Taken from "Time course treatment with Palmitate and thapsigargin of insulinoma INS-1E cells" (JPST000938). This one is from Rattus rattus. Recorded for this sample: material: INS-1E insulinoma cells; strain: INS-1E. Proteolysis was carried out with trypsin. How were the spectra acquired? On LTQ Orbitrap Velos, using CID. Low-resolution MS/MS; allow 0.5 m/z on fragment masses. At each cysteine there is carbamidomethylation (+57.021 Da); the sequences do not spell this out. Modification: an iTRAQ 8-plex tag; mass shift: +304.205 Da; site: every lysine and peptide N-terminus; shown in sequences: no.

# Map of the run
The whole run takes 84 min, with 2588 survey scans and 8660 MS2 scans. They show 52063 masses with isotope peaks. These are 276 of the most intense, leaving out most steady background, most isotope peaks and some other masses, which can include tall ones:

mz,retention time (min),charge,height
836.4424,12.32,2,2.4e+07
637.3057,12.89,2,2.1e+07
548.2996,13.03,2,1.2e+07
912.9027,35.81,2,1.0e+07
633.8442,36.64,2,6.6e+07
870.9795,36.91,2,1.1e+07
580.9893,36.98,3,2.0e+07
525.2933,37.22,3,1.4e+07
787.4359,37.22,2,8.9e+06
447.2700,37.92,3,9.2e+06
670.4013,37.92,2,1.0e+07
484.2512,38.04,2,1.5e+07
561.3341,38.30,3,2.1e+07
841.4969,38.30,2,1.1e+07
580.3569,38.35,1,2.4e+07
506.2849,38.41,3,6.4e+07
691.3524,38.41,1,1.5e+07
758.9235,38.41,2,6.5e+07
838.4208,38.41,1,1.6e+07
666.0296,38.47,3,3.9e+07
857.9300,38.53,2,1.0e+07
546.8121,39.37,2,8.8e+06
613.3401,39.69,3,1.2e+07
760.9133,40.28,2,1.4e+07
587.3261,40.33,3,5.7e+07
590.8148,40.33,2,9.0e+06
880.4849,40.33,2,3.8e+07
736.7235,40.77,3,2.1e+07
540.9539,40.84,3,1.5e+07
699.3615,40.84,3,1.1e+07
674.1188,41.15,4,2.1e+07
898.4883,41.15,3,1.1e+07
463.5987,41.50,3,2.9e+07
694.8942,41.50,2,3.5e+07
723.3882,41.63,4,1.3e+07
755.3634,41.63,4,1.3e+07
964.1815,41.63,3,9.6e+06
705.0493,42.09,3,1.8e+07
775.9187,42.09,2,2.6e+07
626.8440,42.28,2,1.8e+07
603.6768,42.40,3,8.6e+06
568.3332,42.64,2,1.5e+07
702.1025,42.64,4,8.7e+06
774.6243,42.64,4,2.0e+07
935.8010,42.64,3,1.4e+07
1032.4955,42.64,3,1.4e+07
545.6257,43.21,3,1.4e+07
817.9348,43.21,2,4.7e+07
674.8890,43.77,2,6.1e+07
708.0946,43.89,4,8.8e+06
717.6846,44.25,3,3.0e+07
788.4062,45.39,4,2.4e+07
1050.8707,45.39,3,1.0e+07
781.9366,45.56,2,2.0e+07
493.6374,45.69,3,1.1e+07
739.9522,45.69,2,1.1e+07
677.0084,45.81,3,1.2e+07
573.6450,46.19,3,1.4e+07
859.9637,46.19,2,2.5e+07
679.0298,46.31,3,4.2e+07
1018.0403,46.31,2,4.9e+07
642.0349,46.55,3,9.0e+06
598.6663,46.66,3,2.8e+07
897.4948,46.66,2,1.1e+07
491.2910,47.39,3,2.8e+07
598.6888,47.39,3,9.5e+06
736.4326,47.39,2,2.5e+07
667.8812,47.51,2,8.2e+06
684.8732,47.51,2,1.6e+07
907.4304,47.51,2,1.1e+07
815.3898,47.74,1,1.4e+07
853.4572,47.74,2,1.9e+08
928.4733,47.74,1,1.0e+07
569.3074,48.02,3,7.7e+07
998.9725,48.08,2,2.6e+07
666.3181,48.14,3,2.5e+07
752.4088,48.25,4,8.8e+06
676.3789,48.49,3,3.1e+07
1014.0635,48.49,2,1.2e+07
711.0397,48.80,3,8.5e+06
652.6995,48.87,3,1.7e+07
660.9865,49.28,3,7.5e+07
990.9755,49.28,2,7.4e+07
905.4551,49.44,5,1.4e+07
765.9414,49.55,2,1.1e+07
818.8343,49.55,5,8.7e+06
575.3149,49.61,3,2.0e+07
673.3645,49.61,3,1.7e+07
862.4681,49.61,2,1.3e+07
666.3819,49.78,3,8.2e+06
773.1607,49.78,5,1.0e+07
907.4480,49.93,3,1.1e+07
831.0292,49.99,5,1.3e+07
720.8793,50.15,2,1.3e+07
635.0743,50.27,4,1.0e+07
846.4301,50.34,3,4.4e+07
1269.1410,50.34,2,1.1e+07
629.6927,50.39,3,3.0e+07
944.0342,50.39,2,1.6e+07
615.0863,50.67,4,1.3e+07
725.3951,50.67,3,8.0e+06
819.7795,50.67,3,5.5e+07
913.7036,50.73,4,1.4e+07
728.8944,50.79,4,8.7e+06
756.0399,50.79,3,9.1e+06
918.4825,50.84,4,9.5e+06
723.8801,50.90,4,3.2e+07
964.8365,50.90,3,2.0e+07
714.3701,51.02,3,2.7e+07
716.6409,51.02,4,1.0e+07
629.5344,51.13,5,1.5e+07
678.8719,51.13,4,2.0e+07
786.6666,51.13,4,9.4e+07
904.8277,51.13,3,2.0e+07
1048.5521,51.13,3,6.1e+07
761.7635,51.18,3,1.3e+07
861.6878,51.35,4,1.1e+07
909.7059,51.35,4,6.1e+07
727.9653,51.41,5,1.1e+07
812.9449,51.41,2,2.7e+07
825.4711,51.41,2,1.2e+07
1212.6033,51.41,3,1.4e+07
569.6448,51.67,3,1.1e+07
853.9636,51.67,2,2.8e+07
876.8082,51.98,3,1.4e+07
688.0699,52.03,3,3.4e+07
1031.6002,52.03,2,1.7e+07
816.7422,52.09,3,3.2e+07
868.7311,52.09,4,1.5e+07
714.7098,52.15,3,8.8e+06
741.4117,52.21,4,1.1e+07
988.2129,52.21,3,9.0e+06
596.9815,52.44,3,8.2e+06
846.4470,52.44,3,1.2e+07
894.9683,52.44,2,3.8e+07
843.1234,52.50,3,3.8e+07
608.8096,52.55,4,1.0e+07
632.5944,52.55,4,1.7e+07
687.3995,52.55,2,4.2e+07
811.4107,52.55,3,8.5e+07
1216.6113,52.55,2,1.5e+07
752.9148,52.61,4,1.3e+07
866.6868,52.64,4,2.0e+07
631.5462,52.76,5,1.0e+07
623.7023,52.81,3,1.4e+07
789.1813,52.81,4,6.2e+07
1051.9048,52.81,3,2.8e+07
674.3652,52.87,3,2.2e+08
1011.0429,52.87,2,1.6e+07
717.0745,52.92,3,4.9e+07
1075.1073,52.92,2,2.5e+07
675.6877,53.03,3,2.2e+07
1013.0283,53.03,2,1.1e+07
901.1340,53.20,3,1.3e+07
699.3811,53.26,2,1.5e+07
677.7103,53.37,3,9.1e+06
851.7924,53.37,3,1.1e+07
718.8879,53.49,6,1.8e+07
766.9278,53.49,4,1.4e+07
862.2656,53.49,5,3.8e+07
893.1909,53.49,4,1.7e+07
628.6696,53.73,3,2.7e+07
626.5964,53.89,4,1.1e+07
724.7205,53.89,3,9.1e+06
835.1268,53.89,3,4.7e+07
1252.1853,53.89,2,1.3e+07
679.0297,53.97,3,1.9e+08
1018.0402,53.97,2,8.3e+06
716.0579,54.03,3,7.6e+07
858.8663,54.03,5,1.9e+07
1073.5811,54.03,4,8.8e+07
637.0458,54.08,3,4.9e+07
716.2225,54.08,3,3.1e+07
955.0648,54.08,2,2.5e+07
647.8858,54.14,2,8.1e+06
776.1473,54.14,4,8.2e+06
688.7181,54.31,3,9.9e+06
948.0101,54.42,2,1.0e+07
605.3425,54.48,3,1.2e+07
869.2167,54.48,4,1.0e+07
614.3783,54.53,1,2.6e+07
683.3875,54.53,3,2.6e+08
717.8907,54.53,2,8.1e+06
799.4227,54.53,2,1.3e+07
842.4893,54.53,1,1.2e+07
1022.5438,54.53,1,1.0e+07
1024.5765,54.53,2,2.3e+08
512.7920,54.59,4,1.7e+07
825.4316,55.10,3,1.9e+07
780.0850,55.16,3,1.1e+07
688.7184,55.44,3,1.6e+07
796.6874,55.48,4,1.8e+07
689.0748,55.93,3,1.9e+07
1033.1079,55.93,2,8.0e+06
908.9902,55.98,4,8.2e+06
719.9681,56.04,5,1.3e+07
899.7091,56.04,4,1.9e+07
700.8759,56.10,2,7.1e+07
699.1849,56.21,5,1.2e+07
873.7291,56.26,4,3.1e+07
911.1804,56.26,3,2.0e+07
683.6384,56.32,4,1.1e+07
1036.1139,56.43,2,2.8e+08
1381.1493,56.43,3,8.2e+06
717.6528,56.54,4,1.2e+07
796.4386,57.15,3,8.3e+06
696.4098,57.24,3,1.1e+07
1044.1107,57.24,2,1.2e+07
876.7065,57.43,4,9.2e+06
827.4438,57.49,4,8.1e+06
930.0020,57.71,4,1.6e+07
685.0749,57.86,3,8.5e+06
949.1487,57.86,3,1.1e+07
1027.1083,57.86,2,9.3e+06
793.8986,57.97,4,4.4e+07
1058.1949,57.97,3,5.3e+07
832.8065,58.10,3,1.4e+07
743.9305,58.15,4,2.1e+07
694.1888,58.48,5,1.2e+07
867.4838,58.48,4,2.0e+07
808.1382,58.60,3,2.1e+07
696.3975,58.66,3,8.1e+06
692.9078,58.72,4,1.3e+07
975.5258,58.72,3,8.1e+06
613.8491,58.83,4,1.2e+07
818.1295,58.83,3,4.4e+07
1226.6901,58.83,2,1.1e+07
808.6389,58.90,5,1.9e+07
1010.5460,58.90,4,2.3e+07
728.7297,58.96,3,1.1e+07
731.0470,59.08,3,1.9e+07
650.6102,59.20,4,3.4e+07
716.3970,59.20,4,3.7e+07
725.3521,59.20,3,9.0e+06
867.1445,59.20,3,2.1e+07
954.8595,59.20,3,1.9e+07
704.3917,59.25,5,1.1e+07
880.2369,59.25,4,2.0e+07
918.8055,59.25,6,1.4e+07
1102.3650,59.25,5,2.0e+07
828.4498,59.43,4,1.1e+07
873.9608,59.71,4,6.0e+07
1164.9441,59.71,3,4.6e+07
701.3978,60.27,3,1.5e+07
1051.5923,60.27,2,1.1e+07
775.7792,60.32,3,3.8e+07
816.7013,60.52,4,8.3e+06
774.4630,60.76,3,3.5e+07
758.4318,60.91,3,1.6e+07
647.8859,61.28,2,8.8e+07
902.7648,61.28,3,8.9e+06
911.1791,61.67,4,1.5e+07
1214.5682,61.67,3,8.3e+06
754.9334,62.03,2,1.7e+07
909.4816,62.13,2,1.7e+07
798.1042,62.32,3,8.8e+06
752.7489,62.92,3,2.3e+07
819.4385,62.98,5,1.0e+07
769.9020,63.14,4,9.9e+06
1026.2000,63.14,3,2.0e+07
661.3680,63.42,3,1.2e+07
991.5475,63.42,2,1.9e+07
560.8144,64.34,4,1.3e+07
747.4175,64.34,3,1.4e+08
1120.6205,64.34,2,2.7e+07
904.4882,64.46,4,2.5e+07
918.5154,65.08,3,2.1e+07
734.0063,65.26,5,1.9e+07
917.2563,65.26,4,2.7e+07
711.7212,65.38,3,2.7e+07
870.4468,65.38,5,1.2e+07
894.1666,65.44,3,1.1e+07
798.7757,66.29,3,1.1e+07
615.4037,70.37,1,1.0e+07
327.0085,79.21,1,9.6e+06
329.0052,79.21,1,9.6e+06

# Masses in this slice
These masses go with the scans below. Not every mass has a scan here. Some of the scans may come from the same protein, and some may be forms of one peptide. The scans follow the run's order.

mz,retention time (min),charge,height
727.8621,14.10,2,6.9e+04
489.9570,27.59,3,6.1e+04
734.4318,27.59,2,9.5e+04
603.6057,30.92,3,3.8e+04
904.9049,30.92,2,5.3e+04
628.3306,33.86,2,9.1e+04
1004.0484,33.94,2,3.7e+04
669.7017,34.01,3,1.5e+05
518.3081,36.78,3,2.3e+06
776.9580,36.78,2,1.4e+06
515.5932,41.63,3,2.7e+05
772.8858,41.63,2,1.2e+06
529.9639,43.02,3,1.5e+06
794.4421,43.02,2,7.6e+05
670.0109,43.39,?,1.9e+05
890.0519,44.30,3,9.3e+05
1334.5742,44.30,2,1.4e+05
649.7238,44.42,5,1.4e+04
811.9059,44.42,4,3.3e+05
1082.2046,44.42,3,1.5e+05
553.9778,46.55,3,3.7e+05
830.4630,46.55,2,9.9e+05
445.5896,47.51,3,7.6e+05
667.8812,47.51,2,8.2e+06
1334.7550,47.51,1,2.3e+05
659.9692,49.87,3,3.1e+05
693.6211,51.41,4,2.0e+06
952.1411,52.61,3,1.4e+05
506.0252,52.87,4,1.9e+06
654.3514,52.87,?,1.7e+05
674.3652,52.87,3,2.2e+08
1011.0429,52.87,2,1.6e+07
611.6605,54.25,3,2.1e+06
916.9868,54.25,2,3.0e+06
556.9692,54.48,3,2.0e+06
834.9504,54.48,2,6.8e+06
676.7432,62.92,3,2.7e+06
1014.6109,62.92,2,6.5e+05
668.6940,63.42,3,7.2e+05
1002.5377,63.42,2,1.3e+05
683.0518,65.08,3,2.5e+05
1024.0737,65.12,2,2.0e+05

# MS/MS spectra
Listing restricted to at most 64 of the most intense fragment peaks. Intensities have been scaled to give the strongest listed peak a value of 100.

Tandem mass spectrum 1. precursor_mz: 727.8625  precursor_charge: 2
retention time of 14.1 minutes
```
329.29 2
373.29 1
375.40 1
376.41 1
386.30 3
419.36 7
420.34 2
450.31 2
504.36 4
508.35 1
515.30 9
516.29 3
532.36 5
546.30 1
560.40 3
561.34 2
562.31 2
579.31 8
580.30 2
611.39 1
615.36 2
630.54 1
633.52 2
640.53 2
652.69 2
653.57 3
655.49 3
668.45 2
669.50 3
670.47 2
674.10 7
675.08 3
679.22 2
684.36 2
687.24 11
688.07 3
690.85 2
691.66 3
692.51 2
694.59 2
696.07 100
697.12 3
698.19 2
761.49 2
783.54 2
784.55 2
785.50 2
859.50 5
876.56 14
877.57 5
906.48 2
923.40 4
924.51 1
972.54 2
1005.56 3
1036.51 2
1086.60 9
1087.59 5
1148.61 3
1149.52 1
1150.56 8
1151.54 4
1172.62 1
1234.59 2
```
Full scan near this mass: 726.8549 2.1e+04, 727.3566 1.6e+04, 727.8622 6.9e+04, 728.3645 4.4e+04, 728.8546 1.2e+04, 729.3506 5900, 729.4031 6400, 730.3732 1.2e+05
Top candidate: NLTQDEM(ox)QR, 0.99
Fragment ions: b1+ = 419.36; b1+ isotope = 420.34; y3+ = 450.31; a2+ = 504.36; b2-NH3+ = 515.30; b2-NH3+ isotope = 516.29; b2+ = 532.36; y4+ = 579.31; y4+ isotope = 580.30; b3+ = 633.52; b4+ = 761.49; b5-NH3+ = 859.50; b5+ = 876.56; b5+ isotope = 877.57; y7+ = 923.40; y7+ isotope = 924.51; b6+ = 1005.56

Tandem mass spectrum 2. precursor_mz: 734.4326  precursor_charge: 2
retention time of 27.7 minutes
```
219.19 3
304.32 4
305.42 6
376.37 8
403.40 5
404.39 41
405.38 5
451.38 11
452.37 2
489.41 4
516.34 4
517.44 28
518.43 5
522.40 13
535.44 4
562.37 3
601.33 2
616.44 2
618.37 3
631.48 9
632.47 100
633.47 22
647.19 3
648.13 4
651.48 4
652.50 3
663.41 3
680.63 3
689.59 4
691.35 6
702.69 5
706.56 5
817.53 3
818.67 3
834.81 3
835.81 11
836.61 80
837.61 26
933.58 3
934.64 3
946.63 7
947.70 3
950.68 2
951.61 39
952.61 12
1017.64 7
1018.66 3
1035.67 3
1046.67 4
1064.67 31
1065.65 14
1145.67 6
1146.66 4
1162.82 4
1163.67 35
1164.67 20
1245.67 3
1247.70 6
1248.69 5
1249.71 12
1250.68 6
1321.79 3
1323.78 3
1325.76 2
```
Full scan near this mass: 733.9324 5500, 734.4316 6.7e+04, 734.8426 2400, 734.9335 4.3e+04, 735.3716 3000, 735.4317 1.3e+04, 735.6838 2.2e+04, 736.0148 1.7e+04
Top candidate: VLDGQEAK, 0.99
Fragment ions: a1+ = 376.37; b1+ = 404.39; b1+ isotope = 405.38; y1+ = 451.38; y1+ isotope = 452.37; a2+ = 489.41; b2+ = 517.44; b2+ isotope = 518.43; y2+ = 522.40; b3+ = 632.47; y3+ = 651.48; b4+ = 689.59; b5+ = 817.53; y5+ = 836.61; y5+ isotope = 837.61; y6-H2O+ = 933.58; b6+ = 946.63; b6+ isotope = 947.70; y6+ = 951.61; y6+ isotope = 952.61; b7+ = 1017.64; b7+ isotope = 1018.66; y7-H2O+ = 1046.67; y7+ = 1064.67; y7+ isotope = 1065.65

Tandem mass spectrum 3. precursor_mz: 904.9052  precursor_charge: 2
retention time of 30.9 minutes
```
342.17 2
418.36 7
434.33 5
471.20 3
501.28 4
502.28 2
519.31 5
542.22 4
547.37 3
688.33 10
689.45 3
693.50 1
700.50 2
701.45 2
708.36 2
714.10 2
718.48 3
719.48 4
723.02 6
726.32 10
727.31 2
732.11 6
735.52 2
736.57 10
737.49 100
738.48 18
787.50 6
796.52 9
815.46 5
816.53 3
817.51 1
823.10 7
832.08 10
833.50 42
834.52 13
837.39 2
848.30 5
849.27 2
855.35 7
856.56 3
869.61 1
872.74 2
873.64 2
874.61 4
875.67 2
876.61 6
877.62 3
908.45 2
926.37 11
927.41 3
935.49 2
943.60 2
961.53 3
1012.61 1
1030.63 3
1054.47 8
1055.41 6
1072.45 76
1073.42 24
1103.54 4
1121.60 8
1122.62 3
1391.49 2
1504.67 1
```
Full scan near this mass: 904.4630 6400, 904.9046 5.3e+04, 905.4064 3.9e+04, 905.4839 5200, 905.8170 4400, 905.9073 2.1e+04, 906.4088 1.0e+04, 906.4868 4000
Top candidate: LTW(diox)HSCPEDEAQ, 0.90
Fragment ions: b1+ = 418.36; b2-H2O+ = 501.28; b2-H2O+ isotope = 502.28; b2+ = 519.31; y6+ = 688.33; y6+ isotope = 689.45; b3-H2O+ = 719.48; b3+ = 737.49; b3+ isotope = 738.48; b10++ = 796.52; b11++ = 832.08; y7+ = 848.30; y7+ isotope = 849.27; b4+ = 874.61; b4+ isotope = 875.67; y8+ = 935.49; b5-H2O+ = 943.60; b5+ = 961.53; y9-H2O+ = 1054.47; y9+ = 1072.45; y9+ isotope = 1073.42; b6-H2O+ = 1103.54; b6+ = 1121.60; b6+ isotope = 1122.62; y11+ = 1391.49

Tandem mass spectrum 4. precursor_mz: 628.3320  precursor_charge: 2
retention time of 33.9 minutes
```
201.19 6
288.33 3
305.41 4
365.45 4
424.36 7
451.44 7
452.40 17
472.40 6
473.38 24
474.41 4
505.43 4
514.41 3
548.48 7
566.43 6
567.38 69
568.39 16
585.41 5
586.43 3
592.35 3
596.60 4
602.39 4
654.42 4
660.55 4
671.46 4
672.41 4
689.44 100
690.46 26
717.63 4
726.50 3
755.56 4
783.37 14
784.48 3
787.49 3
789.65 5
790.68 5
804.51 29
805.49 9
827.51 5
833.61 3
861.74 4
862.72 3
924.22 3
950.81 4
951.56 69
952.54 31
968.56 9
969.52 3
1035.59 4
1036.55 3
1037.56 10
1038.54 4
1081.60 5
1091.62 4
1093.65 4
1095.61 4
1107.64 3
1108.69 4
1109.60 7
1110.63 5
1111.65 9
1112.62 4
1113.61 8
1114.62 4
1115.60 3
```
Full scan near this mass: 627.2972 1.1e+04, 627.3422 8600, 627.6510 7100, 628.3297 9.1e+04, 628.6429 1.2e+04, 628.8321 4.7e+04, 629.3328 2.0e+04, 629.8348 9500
Top candidate: FDSEGQLR, 0.99
Fragment ions: y2+ = 288.33; a1+ = 424.36; b1+ = 452.40; y4+ = 473.38; y4+ isotope = 474.41; b2+ = 567.38; b2+ isotope = 568.39; y5-NH3+ = 585.41; y5+ = 602.39; b3+ = 654.42; y6-H2O+ = 671.46; y6+ = 689.44; y6+ isotope = 690.46; b4+ = 783.37; b4+ isotope = 784.48; y7-NH3+ = 787.49; y7+ = 804.51; y7+ isotope = 805.49; b6-NH3+ = 951.56; b6-NH3+ isotope = 952.54; b6+ = 968.56; b6+ isotope = 969.52; b7+ = 1081.60

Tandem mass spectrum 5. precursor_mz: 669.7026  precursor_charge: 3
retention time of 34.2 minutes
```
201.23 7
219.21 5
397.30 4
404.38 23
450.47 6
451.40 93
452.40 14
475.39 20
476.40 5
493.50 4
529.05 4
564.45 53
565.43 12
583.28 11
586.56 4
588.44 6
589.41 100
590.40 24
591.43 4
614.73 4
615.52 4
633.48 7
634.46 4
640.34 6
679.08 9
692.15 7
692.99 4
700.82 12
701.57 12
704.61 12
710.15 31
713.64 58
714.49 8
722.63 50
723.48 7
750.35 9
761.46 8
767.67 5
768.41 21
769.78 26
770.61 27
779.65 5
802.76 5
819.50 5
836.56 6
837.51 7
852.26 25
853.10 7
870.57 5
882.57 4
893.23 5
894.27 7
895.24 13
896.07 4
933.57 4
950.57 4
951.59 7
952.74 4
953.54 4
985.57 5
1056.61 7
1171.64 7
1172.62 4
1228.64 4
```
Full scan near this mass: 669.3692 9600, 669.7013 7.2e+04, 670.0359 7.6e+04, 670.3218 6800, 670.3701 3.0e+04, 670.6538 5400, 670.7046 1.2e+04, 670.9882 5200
Top candidate: VANPPSDADGQSLK, 0.99
Fragment ions: b1+ = 404.38; y1+ = 451.40; y1+ isotope = 452.40; b2+ = 475.39; b7++ = 493.50; y2+ = 564.45; y2+ isotope = 565.43; b9++ = 586.56; b3+ = 589.41; b3+ isotope = 590.40; y3-H2O+ = 633.48; b11++ = 679.08; y11++ = 710.15; b12-H2O++ = 713.64; b12++ = 722.63; y4-H2O+ = 761.46; y4+ = 779.65; y5-NH3+ = 819.50; y5+ = 836.56; b6+ = 870.57; y6-H2O+ = 933.57; y6+ = 951.59; y6+ isotope = 952.74; b7+ = 985.57; b8+ = 1056.61; b9+ = 1171.64; b9+ isotope = 1172.62; b10+ = 1228.64

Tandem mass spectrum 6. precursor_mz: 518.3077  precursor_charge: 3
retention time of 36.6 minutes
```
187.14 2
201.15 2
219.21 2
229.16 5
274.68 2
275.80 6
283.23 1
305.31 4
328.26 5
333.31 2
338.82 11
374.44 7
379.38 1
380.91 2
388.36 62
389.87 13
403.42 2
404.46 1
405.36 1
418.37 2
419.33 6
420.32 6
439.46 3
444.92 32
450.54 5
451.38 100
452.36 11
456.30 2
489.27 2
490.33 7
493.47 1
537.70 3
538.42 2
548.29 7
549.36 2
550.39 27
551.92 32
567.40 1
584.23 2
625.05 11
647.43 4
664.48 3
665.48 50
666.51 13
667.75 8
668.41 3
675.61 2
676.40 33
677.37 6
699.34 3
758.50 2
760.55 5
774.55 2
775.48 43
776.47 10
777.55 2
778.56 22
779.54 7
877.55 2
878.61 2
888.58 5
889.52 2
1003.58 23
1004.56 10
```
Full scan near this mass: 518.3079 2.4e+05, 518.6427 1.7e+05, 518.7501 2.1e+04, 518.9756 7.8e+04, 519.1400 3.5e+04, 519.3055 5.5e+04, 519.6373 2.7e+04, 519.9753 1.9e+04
Top candidate: DQQVLDVK, 0.99
Fragment ions: y2++ = 275.80; b3++ = 338.82; y4-H2O++ = 380.91; b4++ = 388.36; y4++ = 389.87; b1+ = 420.32; y5++ = 439.46; b5++ = 444.92; y1+ = 451.38; y1+ isotope = 452.36; b2+ = 548.29; b2+ isotope = 549.36; y2+ = 550.39; b7++ = 551.92; y3-H2O+ = 647.43; y3+ = 665.48; y3+ isotope = 666.51; b3+ = 676.40; b3+ isotope = 677.37; y4-H2O+ = 760.55; b4+ = 775.48; b4+ isotope = 776.47; y4+ = 778.56; y4+ isotope = 779.54; b5+ = 888.58; b5+ isotope = 889.52; b6+ = 1003.58; b6+ isotope = 1004.56

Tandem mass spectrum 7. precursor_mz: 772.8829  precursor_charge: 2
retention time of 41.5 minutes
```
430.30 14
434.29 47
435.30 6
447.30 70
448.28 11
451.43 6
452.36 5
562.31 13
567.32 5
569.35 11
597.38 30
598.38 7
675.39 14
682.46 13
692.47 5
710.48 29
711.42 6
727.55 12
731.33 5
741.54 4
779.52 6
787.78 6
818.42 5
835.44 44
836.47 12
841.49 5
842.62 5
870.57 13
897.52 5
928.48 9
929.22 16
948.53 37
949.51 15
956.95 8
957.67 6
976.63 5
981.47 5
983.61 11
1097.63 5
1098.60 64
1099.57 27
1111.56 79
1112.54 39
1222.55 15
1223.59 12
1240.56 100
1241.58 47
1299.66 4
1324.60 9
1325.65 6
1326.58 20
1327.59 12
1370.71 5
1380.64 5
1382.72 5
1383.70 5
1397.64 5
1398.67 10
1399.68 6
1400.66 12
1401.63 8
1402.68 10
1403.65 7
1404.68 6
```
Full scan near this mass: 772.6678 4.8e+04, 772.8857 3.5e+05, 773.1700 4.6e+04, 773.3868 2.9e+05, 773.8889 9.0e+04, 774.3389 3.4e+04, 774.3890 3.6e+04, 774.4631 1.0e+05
Top candidate: EYLCLDNSAR, 0.99
Fragment ions: y4-NH3+ = 430.30; b1+ = 434.29; b1+ isotope = 435.30; y4+ = 447.30; y4+ isotope = 448.28; y5+ = 562.31; a2+ = 569.35; b2+ = 597.38; b2+ isotope = 598.38; y6+ = 675.39; a3+ = 682.46; b3-H2O+ = 692.47; b3+ = 710.48; b3+ isotope = 711.42; y7-NH3+ = 818.42; y7+ = 835.44; y7+ isotope = 836.47; a4+ = 842.62; b4+ = 870.57; y8+ = 948.53; y8+ isotope = 949.51; b5+ = 983.61; b6+ = 1098.60; b6+ isotope = 1099.57; y9+ = 1111.56; y9+ isotope = 1112.54; b8+ = 1299.66; b9+ = 1370.71

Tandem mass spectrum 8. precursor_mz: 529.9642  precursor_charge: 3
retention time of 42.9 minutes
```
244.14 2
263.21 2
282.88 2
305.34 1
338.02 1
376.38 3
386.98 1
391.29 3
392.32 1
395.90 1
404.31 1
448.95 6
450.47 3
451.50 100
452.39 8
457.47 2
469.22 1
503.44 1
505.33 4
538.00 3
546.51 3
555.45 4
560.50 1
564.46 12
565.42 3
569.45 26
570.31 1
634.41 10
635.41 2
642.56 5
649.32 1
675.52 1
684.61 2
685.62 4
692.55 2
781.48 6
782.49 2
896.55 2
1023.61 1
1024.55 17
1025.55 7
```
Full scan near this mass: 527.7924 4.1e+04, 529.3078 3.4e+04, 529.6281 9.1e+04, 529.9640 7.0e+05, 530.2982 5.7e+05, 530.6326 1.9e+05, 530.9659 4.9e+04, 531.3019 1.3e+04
Top candidate: AEEFDQIK, 0.99
Fragment ions: y2++ = 282.88; b1+ = 376.38; b4++ = 391.29; b5++ = 448.95; y1+ = 451.50; y1+ isotope = 452.39; b2+ = 505.33; y2-H2O+ = 546.51; y2+ = 564.46; y2+ isotope = 565.42; b7++ = 569.45; b3+ = 634.41; b3+ isotope = 635.41; b4+ = 781.48; b4+ isotope = 782.49; b5+ = 896.55; b6+ = 1024.55; b6+ isotope = 1025.55

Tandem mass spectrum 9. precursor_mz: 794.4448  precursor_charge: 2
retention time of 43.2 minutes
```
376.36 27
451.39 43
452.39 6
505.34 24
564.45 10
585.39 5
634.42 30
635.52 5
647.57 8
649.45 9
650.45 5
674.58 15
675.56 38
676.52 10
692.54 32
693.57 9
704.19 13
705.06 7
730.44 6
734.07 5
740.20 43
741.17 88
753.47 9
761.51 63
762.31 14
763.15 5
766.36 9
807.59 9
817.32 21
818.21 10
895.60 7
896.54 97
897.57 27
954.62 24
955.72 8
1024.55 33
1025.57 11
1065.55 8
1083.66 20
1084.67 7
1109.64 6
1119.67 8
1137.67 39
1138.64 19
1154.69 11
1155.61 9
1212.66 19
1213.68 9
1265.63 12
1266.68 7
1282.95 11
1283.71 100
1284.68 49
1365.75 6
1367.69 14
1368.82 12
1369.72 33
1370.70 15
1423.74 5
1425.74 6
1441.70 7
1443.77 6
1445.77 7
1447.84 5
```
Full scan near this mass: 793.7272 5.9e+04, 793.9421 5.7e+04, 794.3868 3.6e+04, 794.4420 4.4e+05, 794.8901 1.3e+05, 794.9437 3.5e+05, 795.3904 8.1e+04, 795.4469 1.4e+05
Same neutral mass as scan 8, in a different charge state and at about the same time. Recurring here: scan 8's b1+, b2+, b3+, b5+, b6+, y1+ and y2+.
Top candidate: AEEFDQIK, 0.99
Fragment ions: b1+ = 376.36; y1+ = 451.39; y1+ isotope = 452.39; b2+ = 505.34; y2+ = 564.45; b3+ = 634.42; b3+ isotope = 635.52; y3-H2O+ = 674.58; y3+ = 692.54; y3+ isotope = 693.57; a4+ = 753.47; y4+ = 807.59; b5+ = 896.54; b5+ isotope = 897.57; y5+ = 954.62; y5+ isotope = 955.72; b6+ = 1024.55; b6+ isotope = 1025.57; y6-H2O+ = 1065.55; y6+ = 1083.66; y6+ isotope = 1084.67; a7+ = 1109.64; b7-H2O+ = 1119.67; b7+ = 1137.67; b7+ isotope = 1138.64; y7+ = 1212.66; y7+ isotope = 1213.68

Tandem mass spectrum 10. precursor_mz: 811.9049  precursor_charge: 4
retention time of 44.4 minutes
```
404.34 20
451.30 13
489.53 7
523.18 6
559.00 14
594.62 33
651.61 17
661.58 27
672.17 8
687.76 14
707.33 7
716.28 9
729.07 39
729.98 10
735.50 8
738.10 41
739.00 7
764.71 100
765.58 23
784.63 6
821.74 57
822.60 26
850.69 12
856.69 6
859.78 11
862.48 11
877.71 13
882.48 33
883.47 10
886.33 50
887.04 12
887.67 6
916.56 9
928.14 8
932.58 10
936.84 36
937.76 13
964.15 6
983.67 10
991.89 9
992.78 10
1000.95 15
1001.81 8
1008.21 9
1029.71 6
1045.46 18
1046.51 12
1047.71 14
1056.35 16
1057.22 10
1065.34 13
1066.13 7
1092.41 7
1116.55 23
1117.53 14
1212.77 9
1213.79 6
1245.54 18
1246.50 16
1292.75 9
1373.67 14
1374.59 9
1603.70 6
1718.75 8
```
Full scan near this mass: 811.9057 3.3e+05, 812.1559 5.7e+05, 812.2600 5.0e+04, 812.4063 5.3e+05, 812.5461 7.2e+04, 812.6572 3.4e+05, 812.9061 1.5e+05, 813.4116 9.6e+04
Top candidate: VTDDM(ox)YAEQTENPENPLRCPIK, 0.99
Fragment ions: b1+ = 404.34; y1+ = 451.30; y5++ = 489.53; b7++ = 559.00; y7++ = 594.62; y8++ = 651.61; y3+ = 661.58; b4+ = 735.50; b10++ = 738.10; y10++ = 764.71; y11++ = 821.74; b12-H2O++ = 850.69; b12++ = 859.78; b5+ = 882.48; b5+ isotope = 883.47; y12++ = 886.33; y13++ = 936.84; y14++ = 1000.95; b15++ = 1029.71; b6+ = 1045.46; b6+ isotope = 1046.51; y15++ = 1065.34; b7+ = 1116.55; b7+ isotope = 1117.53; b18++ = 1212.77; b8+ = 1245.54; b8+ isotope = 1246.50; b19++ = 1292.75; b9+ = 1373.67; b9+ isotope = 1374.59; b11+ = 1603.70

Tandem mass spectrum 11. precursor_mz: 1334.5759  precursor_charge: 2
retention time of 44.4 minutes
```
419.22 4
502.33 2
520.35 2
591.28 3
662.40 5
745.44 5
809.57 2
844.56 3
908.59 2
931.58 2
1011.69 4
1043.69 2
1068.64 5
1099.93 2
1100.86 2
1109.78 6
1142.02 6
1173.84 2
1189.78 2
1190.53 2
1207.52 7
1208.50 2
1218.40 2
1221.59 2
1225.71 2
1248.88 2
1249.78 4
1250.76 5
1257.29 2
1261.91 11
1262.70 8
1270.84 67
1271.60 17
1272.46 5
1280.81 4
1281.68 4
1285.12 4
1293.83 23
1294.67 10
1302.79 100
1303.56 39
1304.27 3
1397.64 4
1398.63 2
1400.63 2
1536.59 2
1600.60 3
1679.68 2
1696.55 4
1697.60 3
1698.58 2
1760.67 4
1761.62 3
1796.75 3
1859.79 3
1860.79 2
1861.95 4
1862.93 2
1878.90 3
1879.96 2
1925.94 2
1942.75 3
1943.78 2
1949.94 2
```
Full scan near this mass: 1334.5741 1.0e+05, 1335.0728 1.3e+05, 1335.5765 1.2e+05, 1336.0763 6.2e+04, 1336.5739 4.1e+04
Top candidate: NTAAM(ox)VCSLENREECLM(ox)CGS, 0.90
Fragment ions: b1+ = 419.22; b2-H2O+ = 502.33; b2+ = 520.35; b3+ = 591.28; b4+ = 662.40; b5+ = 809.57; b6+ = 908.59; b7+ = 1068.64; b9-H2O+ = 1250.76; b10+ = 1397.64; b10+ isotope = 1398.63; y13+ = 1600.60; y14+ = 1760.67; y14+ isotope = 1761.62; b13+ = 1796.75; y15+ = 1859.79; y15+ isotope = 1860.79; b14+ = 1925.94

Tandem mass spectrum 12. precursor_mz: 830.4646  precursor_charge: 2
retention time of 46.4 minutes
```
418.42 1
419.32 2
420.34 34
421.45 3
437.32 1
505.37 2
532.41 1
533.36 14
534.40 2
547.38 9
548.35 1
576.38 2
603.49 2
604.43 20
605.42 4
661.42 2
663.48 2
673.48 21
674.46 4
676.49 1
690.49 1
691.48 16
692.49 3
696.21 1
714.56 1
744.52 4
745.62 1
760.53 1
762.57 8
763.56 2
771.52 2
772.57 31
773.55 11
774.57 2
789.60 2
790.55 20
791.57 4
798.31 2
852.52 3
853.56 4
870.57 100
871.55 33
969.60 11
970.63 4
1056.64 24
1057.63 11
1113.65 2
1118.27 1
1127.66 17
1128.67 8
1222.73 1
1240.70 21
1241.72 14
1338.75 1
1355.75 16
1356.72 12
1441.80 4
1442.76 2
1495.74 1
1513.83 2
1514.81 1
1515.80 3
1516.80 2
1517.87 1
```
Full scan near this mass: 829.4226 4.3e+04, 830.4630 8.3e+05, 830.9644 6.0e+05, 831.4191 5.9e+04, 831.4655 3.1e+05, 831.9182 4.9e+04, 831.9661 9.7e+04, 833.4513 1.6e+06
Top candidate: DLASVPPELTASR, 0.99
Fragment ions: b1+ = 420.34; b1+ isotope = 421.45; a2+ = 505.37; b2+ = 533.36; b2+ isotope = 534.40; y5+ = 547.38; y5+ isotope = 548.35; b3+ = 604.43; b3+ isotope = 605.42; b4-H2O+ = 673.48; b4+ = 691.48; b4+ isotope = 692.49; a5+ = 762.57; b5-H2O+ = 772.57; b5+ = 790.55; b5+ isotope = 791.57; y8-H2O+ = 852.52; y8-NH3+ = 853.56; y8+ = 870.57; y8+ isotope = 871.55; y9+ = 969.60; y9+ isotope = 970.63; y10+ = 1056.64; y10+ isotope = 1057.63; b8+ = 1113.65; y11+ = 1127.66; y11+ isotope = 1128.67; y12+ = 1240.70; y12+ isotope = 1241.72

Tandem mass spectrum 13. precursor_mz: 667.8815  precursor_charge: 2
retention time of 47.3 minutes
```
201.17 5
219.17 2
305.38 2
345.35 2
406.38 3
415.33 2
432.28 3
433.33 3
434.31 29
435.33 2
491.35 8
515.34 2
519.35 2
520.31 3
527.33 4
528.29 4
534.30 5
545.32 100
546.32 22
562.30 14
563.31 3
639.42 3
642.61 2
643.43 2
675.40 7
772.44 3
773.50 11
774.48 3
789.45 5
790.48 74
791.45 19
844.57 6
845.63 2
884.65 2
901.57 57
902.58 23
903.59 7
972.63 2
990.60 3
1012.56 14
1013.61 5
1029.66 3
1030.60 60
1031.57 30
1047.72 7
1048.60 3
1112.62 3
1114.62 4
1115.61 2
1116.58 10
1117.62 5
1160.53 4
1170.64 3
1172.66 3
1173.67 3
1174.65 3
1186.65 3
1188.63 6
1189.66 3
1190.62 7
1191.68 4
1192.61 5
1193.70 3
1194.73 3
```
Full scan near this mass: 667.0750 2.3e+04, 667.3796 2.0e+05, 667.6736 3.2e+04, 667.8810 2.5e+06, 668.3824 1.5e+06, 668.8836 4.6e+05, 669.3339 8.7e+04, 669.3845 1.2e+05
Top candidate: EGALDLSGLR, 0.99
Fragment ions: y3+ = 345.35; a1+ = 406.38; y4-NH3+ = 415.33; y4+ = 432.28; b1+ = 434.31; b1+ isotope = 435.33; b2+ = 491.35; y5-H2O+ = 527.33; a3+ = 534.30; y5+ = 545.32; y5+ isotope = 546.32; b3+ = 562.30; b3+ isotope = 563.31; y6-NH3+ = 643.43; b4+ = 675.40; b5-H2O+ = 772.44; y7+ = 773.50; y7+ isotope = 774.48; b5+ = 790.48; b5+ isotope = 791.45; y8+ = 844.57; y8+ isotope = 845.63; y9+ = 901.57; y9+ isotope = 902.58; b6+ = 903.59; b7-H2O+ = 972.63; b7+ = 990.60; b8-H2O+ = 1029.66; b8+ = 1047.72; b8+ isotope = 1048.60

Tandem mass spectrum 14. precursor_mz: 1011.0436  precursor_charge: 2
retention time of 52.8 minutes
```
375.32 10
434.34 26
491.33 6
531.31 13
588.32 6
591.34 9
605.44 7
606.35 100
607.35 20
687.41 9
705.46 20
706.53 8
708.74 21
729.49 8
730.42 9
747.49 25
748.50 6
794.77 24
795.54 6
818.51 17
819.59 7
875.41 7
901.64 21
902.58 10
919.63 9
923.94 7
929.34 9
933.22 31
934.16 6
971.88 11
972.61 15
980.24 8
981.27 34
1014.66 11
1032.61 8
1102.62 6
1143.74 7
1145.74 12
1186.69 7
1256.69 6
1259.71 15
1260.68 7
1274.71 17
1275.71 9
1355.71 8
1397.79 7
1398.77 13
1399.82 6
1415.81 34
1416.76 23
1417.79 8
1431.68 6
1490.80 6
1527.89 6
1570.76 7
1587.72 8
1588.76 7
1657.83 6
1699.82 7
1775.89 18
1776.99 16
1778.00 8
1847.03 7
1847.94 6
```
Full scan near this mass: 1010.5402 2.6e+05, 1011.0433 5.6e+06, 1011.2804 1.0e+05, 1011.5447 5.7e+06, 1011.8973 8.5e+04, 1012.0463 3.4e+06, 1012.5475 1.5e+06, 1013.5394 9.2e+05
Top candidate: EGDVLTLLESEREAR, 0.99
Fragment ions: y3+ = 375.32; b1+ = 434.34; b2+ = 491.33; y4+ = 531.31; b3-H2O+ = 588.32; b3+ = 606.35; b3+ isotope = 607.35; b4-H2O+ = 687.41; b4+ = 705.46; b4+ isotope = 706.53; y12++ = 708.74; y6-H2O+ = 729.49; y6-NH3+ = 730.42; y6+ = 747.49; y6+ isotope = 748.50; y14++ = 794.77; b5+ = 818.51; b5+ isotope = 819.59; b6-H2O+ = 901.64; b6-H2O+ isotope = 902.58; b6+ = 919.63; y8-NH3+ = 972.61; b7-H2O+ = 1014.66; b7+ = 1032.61; y9+ = 1102.62; b8+ = 1145.74; y10-NH3+ = 1186.69; b9-H2O+ = 1256.69; b9+ = 1274.71; b9+ isotope = 1275.71; y12-H2O+ = 1397.79; y12-NH3+ = 1398.77; y12-NH3+ isotope = 1399.82; y12+ = 1415.81; y12+ isotope = 1416.76; b11+ = 1490.80; y14-NH3+ = 1570.76; b13+ = 1775.89; b13+ isotope = 1776.99; b14+ = 1847.03; b14+ isotope = 1847.94

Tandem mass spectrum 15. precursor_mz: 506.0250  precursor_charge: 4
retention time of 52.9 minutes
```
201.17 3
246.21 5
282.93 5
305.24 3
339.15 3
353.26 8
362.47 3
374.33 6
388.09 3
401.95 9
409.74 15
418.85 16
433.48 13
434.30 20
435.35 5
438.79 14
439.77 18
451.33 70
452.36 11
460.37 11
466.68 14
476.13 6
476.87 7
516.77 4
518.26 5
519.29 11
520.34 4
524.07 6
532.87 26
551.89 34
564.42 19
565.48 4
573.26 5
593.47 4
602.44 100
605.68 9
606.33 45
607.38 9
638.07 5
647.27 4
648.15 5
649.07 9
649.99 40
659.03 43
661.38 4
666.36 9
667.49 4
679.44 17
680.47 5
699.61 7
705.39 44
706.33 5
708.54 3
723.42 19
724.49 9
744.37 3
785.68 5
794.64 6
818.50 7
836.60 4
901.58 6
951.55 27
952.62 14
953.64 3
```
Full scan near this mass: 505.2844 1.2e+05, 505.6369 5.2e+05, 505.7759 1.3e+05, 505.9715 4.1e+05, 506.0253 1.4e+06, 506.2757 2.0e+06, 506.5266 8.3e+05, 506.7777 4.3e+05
Same neutral mass as scan 14, in a different charge state and at about the same time. Shared peaks include scan 14's b1+, b3+, b4+, b5+, y12++ and y14++.
Top candidate: EGDVLTLLESEREAR, 0.99
Fragment ions: y2+ = 246.21; b4++ = 353.26; y10+++ = 401.95; b1+ = 434.30; b1+ isotope = 435.35; y7++ = 438.79; y11+++ = 439.77; b6++ = 460.37; y9++ = 551.89; b8-H2O++ = 564.42; y10++ = 602.44; b3+ = 606.33; b3+ isotope = 607.38; b9++ = 638.07; y11-H2O++ = 649.99; y11++ = 659.03; b4+ = 705.39; b4+ isotope = 706.33; y12++ = 708.54; y14++ = 794.64; b5+ = 818.50; b6-H2O+ = 901.58

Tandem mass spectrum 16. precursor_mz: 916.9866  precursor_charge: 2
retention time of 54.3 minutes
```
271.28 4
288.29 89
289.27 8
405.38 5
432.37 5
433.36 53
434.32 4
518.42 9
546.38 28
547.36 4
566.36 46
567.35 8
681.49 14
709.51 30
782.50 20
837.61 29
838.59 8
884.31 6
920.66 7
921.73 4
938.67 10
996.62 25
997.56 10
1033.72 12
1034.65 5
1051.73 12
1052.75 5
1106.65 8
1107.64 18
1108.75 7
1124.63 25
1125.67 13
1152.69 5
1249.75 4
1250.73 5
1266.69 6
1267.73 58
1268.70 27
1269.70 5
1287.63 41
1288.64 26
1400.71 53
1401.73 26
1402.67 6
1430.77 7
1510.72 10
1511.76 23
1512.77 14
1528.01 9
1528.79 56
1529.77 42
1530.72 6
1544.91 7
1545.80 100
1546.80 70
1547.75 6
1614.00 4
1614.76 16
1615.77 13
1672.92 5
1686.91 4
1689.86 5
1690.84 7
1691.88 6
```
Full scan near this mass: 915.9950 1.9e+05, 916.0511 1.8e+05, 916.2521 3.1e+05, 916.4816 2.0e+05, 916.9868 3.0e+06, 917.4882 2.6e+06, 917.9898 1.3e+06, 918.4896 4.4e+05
Top candidate: QLYQTLTDYDIR, 0.99
Fragment ions: y2-NH3+ = 271.28; y2+ = 288.29; a1+ = 405.38; b1+ = 433.36; b1+ isotope = 434.32; a2+ = 518.42; b2+ = 546.38; b2+ isotope = 547.36; y4+ = 566.36; y4+ isotope = 567.35; a3+ or y5+ = 681.49; b3+ = 709.51; y6+ = 782.50; b4+ = 837.61; b4+ isotope = 838.59; b5-H2O+ = 920.66; b5-H2O+ isotope = 921.73; b5+ = 938.67; y8+ = 996.62; y8+ isotope = 997.56; b6-H2O+ = 1033.72; b6+ = 1051.73; b6+ isotope = 1052.75; y9-H2O+ = 1106.65; y9-NH3+ = 1107.64; y9-NH3+ isotope = 1108.75; y9+ = 1124.63; y9+ isotope = 1125.67; b7+ = 1152.69; b8-H2O+ = 1249.75; b8-NH3+ = 1250.73; b8+ = 1267.73; b8+ isotope = 1268.70; y10+ = 1287.63; y10+ isotope = 1288.64; y11+ = 1400.71; y11+ isotope = 1401.73; b9+ = 1430.77; b10-NH3+ = 1528.79; b10-NH3+ isotope = 1529.77; b10+ = 1545.80; b10+ isotope = 1546.80

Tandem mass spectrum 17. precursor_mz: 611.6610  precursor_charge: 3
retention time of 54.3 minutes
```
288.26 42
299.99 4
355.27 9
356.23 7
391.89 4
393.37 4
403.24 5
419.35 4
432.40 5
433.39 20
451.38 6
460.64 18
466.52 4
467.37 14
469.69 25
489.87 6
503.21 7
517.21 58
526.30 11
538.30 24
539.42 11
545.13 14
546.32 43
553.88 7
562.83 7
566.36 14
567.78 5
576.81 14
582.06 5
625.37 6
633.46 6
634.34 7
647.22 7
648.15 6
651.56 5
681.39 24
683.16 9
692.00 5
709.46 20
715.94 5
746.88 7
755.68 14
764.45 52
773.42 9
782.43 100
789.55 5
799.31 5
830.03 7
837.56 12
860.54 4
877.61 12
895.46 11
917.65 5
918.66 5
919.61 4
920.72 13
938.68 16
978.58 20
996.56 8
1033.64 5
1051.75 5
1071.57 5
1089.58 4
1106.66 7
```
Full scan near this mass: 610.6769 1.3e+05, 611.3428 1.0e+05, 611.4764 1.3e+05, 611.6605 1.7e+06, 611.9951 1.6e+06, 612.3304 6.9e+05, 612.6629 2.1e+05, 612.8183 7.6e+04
The same neutral mass as scan 16, at another charge and at about the same time. Shared peaks include scan 16's b3+, b4+, b5+, b6+, y2+, y4+, y6+ and y8+.
Top candidate: QLYQTLTDYDIR, 0.99
Fragment ions: y2+ = 288.26; b3++ = 355.27; y6++ = 391.89; y3+ = 403.24; b1+ = 433.39; b6-H2O++ = 517.21; b6++ = 526.30; b2+ = 546.32; y9++ = 562.83; y4+ = 566.36; b7++ = 576.81; b8-H2O++ = 625.37; y5+ = 681.39; b3+ = 709.46; b9++ = 715.94; b10-H2O++ = 764.45; b10++ = 773.42; y6+ = 782.43; b11++ = 830.03; b4+ = 837.56; y7+ = 895.46; b5+ = 938.68; y8-H2O+ = 978.58; y8+ = 996.56; b6-H2O+ = 1033.64; b6+ = 1051.75

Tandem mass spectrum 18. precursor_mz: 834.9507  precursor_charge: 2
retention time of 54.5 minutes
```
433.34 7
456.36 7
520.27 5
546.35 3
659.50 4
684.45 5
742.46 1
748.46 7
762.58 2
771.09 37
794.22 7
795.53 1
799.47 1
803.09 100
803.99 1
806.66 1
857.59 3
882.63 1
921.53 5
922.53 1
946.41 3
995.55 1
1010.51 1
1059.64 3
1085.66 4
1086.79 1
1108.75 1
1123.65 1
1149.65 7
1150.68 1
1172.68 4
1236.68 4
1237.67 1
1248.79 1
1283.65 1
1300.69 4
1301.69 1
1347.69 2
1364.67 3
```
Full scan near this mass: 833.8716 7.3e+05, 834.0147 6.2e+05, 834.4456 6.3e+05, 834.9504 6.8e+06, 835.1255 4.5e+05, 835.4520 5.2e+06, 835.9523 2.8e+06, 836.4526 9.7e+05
Top candidate: QLLM(ox)DLDVVM(ox)R, 0.99
Fragment ions: b1+ = 433.34; y4+ = 520.27; b2+ = 546.35; b3+ = 659.50; y6+ = 748.46; b5+ = 921.53; b5+ isotope = 922.53; b7+ = 1149.65; b7+ isotope = 1150.68; y10+ = 1236.68; y10+ isotope = 1237.67

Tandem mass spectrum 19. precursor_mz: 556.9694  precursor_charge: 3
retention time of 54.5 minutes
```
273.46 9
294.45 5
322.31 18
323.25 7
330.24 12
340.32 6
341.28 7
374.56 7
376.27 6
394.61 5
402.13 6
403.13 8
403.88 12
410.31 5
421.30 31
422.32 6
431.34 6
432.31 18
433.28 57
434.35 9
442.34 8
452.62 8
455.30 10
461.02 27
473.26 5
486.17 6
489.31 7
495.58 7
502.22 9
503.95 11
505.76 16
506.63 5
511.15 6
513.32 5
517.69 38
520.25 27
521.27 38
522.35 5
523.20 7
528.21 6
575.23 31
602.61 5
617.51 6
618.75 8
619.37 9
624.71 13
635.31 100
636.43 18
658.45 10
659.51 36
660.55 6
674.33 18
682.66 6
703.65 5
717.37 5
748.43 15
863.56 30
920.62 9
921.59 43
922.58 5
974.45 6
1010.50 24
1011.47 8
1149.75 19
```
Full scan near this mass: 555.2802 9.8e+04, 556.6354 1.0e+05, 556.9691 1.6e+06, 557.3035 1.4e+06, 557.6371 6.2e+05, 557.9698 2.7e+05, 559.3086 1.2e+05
The same neutral mass as scan 18, in a different charge state and at about the same time. The peaks in common include scan 18's b1+, b3+, b5+, b7+, y4+ and y6+.
Top candidate: QLLM(ox)DLDVVM(ox)R, 0.99
Fragment ions: y2+ = 322.31; b4++ = 403.88; y3+ = 421.30; y3+ isotope = 422.32; y7++ = 432.31; b1+ = 433.28; b1+ isotope = 434.35; y4-H2O+ = 502.22; y8++ = 505.76; b6++ = 517.69; y4+ = 520.25; b7++ = 575.23; y10++ = 618.75; b8++ = 624.71; y5+ = 635.31; y5+ isotope = 636.43; b3+ = 659.51; b3+ isotope = 660.55; b9++ = 674.33; y6+ = 748.43; y7+ = 863.56; b5+ = 921.59; b5+ isotope = 922.58; y8+ = 1010.50; y8+ isotope = 1011.47; b7+ = 1149.75

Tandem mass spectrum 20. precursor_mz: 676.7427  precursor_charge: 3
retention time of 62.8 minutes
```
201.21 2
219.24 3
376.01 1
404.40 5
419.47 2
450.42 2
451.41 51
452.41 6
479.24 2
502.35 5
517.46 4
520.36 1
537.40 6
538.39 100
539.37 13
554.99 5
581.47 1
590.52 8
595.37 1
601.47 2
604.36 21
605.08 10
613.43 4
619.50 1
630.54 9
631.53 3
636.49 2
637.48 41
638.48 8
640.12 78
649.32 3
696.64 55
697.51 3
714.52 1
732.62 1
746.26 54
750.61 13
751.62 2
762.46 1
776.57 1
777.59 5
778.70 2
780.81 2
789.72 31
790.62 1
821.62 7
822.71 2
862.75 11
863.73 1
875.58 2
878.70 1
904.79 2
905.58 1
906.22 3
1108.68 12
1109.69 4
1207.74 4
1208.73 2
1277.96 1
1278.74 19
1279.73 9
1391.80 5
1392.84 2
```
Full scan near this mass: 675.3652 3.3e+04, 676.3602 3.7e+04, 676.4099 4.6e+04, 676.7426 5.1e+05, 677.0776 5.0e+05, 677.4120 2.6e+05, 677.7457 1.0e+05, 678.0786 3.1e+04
Top candidate: VLLFTDDVALVSK, 0.99
Fragment ions: b1+ = 404.40; y1+ = 451.41; y1+ isotope = 452.41; b2+ = 517.46; y2+ = 538.39; y2+ isotope = 539.37; b7++ = 554.99; b8++ = 604.36; b3+ = 630.54; b3+ isotope = 631.53; y3+ = 637.48; y3+ isotope = 638.48; b9++ = 640.12; b10++ = 696.64; b11++ = 746.26; y4+ = 750.61; y4+ isotope = 751.62; b4+ = 777.59; b4+ isotope = 778.70; b12++ = 789.72; y5+ = 821.62; y5+ isotope = 822.71; b7+ = 1108.68; b7+ isotope = 1109.69; b8+ = 1207.74; b8+ isotope = 1208.73; b9+ = 1278.74; b9+ isotope = 1279.73; b10+ = 1391.80; b10+ isotope = 1392.84

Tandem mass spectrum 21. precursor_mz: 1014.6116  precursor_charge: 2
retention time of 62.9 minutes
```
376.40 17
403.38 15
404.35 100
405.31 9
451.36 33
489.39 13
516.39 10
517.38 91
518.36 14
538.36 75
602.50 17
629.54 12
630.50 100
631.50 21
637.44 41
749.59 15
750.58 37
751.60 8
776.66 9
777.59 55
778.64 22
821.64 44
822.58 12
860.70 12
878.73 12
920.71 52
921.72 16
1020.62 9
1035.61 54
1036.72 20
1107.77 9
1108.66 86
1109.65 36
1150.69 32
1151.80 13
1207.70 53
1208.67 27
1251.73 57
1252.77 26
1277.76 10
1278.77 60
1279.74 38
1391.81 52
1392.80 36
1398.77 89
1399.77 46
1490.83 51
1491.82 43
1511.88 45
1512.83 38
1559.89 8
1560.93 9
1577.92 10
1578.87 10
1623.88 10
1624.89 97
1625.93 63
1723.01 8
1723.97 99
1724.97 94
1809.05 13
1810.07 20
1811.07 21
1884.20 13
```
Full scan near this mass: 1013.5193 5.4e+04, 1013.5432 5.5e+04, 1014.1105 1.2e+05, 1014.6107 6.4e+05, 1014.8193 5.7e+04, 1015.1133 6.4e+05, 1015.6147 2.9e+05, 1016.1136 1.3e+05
The same neutral mass as scan 20, at another charge and at about the same time. Recurring here: scan 20's b8+, b9+, b10+, y1+, y2+, y3+, y4+ and y5+.
Top candidate: VLLFTDDVALVSK, 0.99
Fragment ions: a1+ = 376.40; b1+ = 404.35; b1+ isotope = 405.31; y1+ = 451.36; a2+ = 489.39; b2+ = 517.38; y2+ = 538.36; a3+ = 602.50; b3+ = 630.50; b3+ isotope = 631.50; y3+ = 637.44; a4+ = 749.59; y4+ = 750.58; y4+ isotope = 751.60; b4+ = 777.59; b4+ isotope = 778.64; y5+ = 821.64; y5+ isotope = 822.58; b5-H2O+ = 860.70; b5+ = 878.73; y6+ = 920.71; y6+ isotope = 921.72; y7+ = 1035.61; y7+ isotope = 1036.72; b7+ = 1108.66; b7+ isotope = 1109.65; y8+ = 1150.69; y8+ isotope = 1151.80; b8+ = 1207.70; b8+ isotope = 1208.67; y9+ = 1251.73; y9+ isotope = 1252.77; b9+ = 1278.77; b9+ isotope = 1279.74; b10+ = 1391.81; b10+ isotope = 1392.80; y10+ = 1398.77; y10+ isotope = 1399.77; b11+ = 1490.83; b11+ isotope = 1491.82; y11+ = 1511.88; y11+ isotope = 1512.83; b12-H2O+ = 1559.89; b12+ = 1577.92; b12+ isotope = 1578.87; y12+ = 1624.89; y12+ isotope = 1625.93

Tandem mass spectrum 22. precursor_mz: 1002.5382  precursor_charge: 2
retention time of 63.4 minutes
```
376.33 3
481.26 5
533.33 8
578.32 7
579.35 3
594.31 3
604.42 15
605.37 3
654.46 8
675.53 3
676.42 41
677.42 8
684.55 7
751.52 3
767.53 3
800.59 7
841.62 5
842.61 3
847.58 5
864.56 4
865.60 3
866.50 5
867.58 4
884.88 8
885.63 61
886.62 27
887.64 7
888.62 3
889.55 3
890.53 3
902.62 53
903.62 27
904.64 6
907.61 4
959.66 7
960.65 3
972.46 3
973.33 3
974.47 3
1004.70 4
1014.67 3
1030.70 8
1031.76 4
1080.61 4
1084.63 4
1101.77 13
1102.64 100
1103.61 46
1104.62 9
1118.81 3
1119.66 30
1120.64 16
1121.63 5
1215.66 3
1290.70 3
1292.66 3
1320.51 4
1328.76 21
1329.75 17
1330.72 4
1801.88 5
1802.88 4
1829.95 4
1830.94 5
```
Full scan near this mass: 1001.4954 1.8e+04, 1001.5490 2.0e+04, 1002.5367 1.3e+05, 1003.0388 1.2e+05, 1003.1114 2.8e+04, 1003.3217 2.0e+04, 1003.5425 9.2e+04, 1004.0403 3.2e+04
Top candidate: HPHVQGRVQEELDR, 0.90
Fragment ions: b3+ = 676.42; b3+ isotope = 677.42; b5-H2O+ = 885.63; y9-NH3+ = 1084.63; y9+ = 1101.77; b8+ = 1215.66; y11+ = 1328.76; y11+ isotope = 1329.75; b13+ = 1829.95; b13+ isotope = 1830.94

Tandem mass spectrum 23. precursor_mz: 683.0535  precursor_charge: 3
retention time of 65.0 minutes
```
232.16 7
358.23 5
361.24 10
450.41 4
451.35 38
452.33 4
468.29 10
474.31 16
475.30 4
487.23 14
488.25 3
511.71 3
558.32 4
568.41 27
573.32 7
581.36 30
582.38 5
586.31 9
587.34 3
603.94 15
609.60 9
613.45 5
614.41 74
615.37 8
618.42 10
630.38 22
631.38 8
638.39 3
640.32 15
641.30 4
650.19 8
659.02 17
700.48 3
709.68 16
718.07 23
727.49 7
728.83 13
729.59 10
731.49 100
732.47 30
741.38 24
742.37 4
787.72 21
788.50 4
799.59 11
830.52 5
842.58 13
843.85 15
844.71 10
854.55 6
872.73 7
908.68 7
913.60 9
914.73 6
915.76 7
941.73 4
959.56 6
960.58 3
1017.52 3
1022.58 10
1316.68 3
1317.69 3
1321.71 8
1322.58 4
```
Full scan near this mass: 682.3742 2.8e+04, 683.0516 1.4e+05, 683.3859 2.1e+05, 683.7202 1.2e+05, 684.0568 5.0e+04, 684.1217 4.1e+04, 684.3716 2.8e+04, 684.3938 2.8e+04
Top candidate: AELIPLM(ox)EVTGVLEGR, 0.99
Fragment ions: y2+ = 232.16; y3+ = 361.24; y4+ = 474.31; y4+ isotope = 475.30; b2-H2O+ = 487.23; b2-H2O+ isotope = 488.25; y5+ = 573.32; b8++ = 609.60; y6-NH3+ = 613.45; b3+ = 618.42; y6+ = 630.38; y6+ isotope = 631.38; y12++ or b9++ = 659.02; b10-H2O++ = 700.48; b10++ = 709.68; y7+ or b4+ = 731.49; b12++ = 787.72; y8+ = 830.52; b13++ = 843.85; b14++ = 908.68; a6+ = 913.60; b6+ = 941.73; y9+ = 959.56; y9+ isotope = 960.58

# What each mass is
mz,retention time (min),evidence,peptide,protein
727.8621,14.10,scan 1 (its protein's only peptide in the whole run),NLTQDEM(ox)QR,Eif3a (rests on one peptide)
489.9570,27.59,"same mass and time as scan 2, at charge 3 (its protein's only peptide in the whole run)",VLDGQEAK,Auh (rests on one peptide)
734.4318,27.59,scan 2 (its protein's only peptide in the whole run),VLDGQEAK,Auh (rests on one peptide)
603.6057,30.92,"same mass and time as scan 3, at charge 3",LTW(diox)HSCPEDEAQ,Cbx3
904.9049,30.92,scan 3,LTW(diox)HSCPEDEAQ,Cbx3
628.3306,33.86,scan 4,FDSEGQLR,Pck2
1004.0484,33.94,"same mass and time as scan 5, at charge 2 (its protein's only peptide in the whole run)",VANPPSDADGQSLK,Mga (rests on one peptide)
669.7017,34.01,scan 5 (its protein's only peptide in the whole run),VANPPSDADGQSLK,Mga (rests on one peptide)
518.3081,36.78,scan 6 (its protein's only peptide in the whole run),DQQVLDVK,Uba2 (rests on one peptide)
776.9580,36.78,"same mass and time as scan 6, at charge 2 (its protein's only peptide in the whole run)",DQQVLDVK,Uba2 (rests on one peptide)
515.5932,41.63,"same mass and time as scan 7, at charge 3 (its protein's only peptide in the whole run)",EYLCLDNSAR,Cemip2 (rests on one peptide)
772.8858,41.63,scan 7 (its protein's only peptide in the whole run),EYLCLDNSAR,Cemip2 (rests on one peptide)
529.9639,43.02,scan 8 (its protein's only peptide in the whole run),AEEFDQIK,Ascc3 (rests on one peptide)
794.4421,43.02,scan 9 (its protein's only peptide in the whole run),AEEFDQIK,Ascc3 (rests on one peptide)
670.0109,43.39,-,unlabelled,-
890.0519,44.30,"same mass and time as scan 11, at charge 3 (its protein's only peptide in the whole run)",NTAAM(ox)VCSLENREECLM(ox)CGS,Rrm1 (rests on one peptide)
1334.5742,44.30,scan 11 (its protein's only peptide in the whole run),NTAAM(ox)VCSLENREECLM(ox)CGS,Rrm1 (rests on one peptide)
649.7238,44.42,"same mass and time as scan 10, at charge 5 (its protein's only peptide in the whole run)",VTDDM(ox)YAEQTENPENPLRCPIK,Qrich1 (rests on one peptide)
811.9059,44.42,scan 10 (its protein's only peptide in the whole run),VTDDM(ox)YAEQTENPENPLRCPIK,Qrich1 (rests on one peptide)
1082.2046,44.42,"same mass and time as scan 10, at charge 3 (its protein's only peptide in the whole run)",VTDDM(ox)YAEQTENPENPLRCPIK,Qrich1 (rests on one peptide)
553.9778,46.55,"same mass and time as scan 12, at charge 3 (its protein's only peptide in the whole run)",DLASVPPELTASR,Dvl3 (rests on one peptide)
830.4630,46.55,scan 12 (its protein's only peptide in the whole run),DLASVPPELTASR,Dvl3 (rests on one peptide)
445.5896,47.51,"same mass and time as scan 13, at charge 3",EGALDLSGLR,Pck2
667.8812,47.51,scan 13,EGALDLSGLR,Pck2
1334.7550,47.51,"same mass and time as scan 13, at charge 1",EGALDLSGLR,Pck2
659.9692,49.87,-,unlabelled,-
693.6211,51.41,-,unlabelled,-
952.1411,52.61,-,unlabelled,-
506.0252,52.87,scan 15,EGDVLTLLESEREAR,Rps28
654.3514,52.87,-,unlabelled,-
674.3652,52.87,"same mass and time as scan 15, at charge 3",EGDVLTLLESEREAR,Rps28
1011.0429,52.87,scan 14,EGDVLTLLESEREAR,Rps28
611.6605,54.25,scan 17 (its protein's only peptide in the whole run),QLYQTLTDYDIR,Csnk2a1 (rests on one peptide)
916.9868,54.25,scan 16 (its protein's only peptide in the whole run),QLYQTLTDYDIR,Csnk2a1 (rests on one peptide)
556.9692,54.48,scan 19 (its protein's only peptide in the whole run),QLLM(ox)DLDVVM(ox)R,Map2k4 (rests on one peptide)
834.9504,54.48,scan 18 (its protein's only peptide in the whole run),QLLM(ox)DLDVVM(ox)R,Map2k4 (rests on one peptide)
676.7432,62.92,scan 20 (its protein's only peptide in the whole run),VLLFTDDVALVSK,Vps13c (rests on one peptide)
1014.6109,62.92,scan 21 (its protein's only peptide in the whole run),VLLFTDDVALVSK,Vps13c (rests on one peptide)
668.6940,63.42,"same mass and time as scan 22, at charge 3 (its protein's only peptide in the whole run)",HPHVQGRVQEELDR,Cyp2w1 (rests on one peptide)
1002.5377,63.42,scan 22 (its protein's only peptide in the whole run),HPHVQGRVQEELDR,Cyp2w1 (rests on one peptide)
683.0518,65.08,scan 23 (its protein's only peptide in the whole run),AELIPLM(ox)EVTGVLEGR,Helq (rests on one peptide)
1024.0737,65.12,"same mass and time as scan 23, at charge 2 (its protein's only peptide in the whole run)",AELIPLM(ox)EVTGVLEGR,Helq (rests on one peptide)

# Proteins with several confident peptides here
- Scans 4 and 13: 2 peptides of Phosphoenolpyruvate carboxykinase [GTP], mitochondrial (Pck2, F1LQJ7, Rattus norvegicus). These scans cover residues 362-369 and 606-615 of its 667 residues.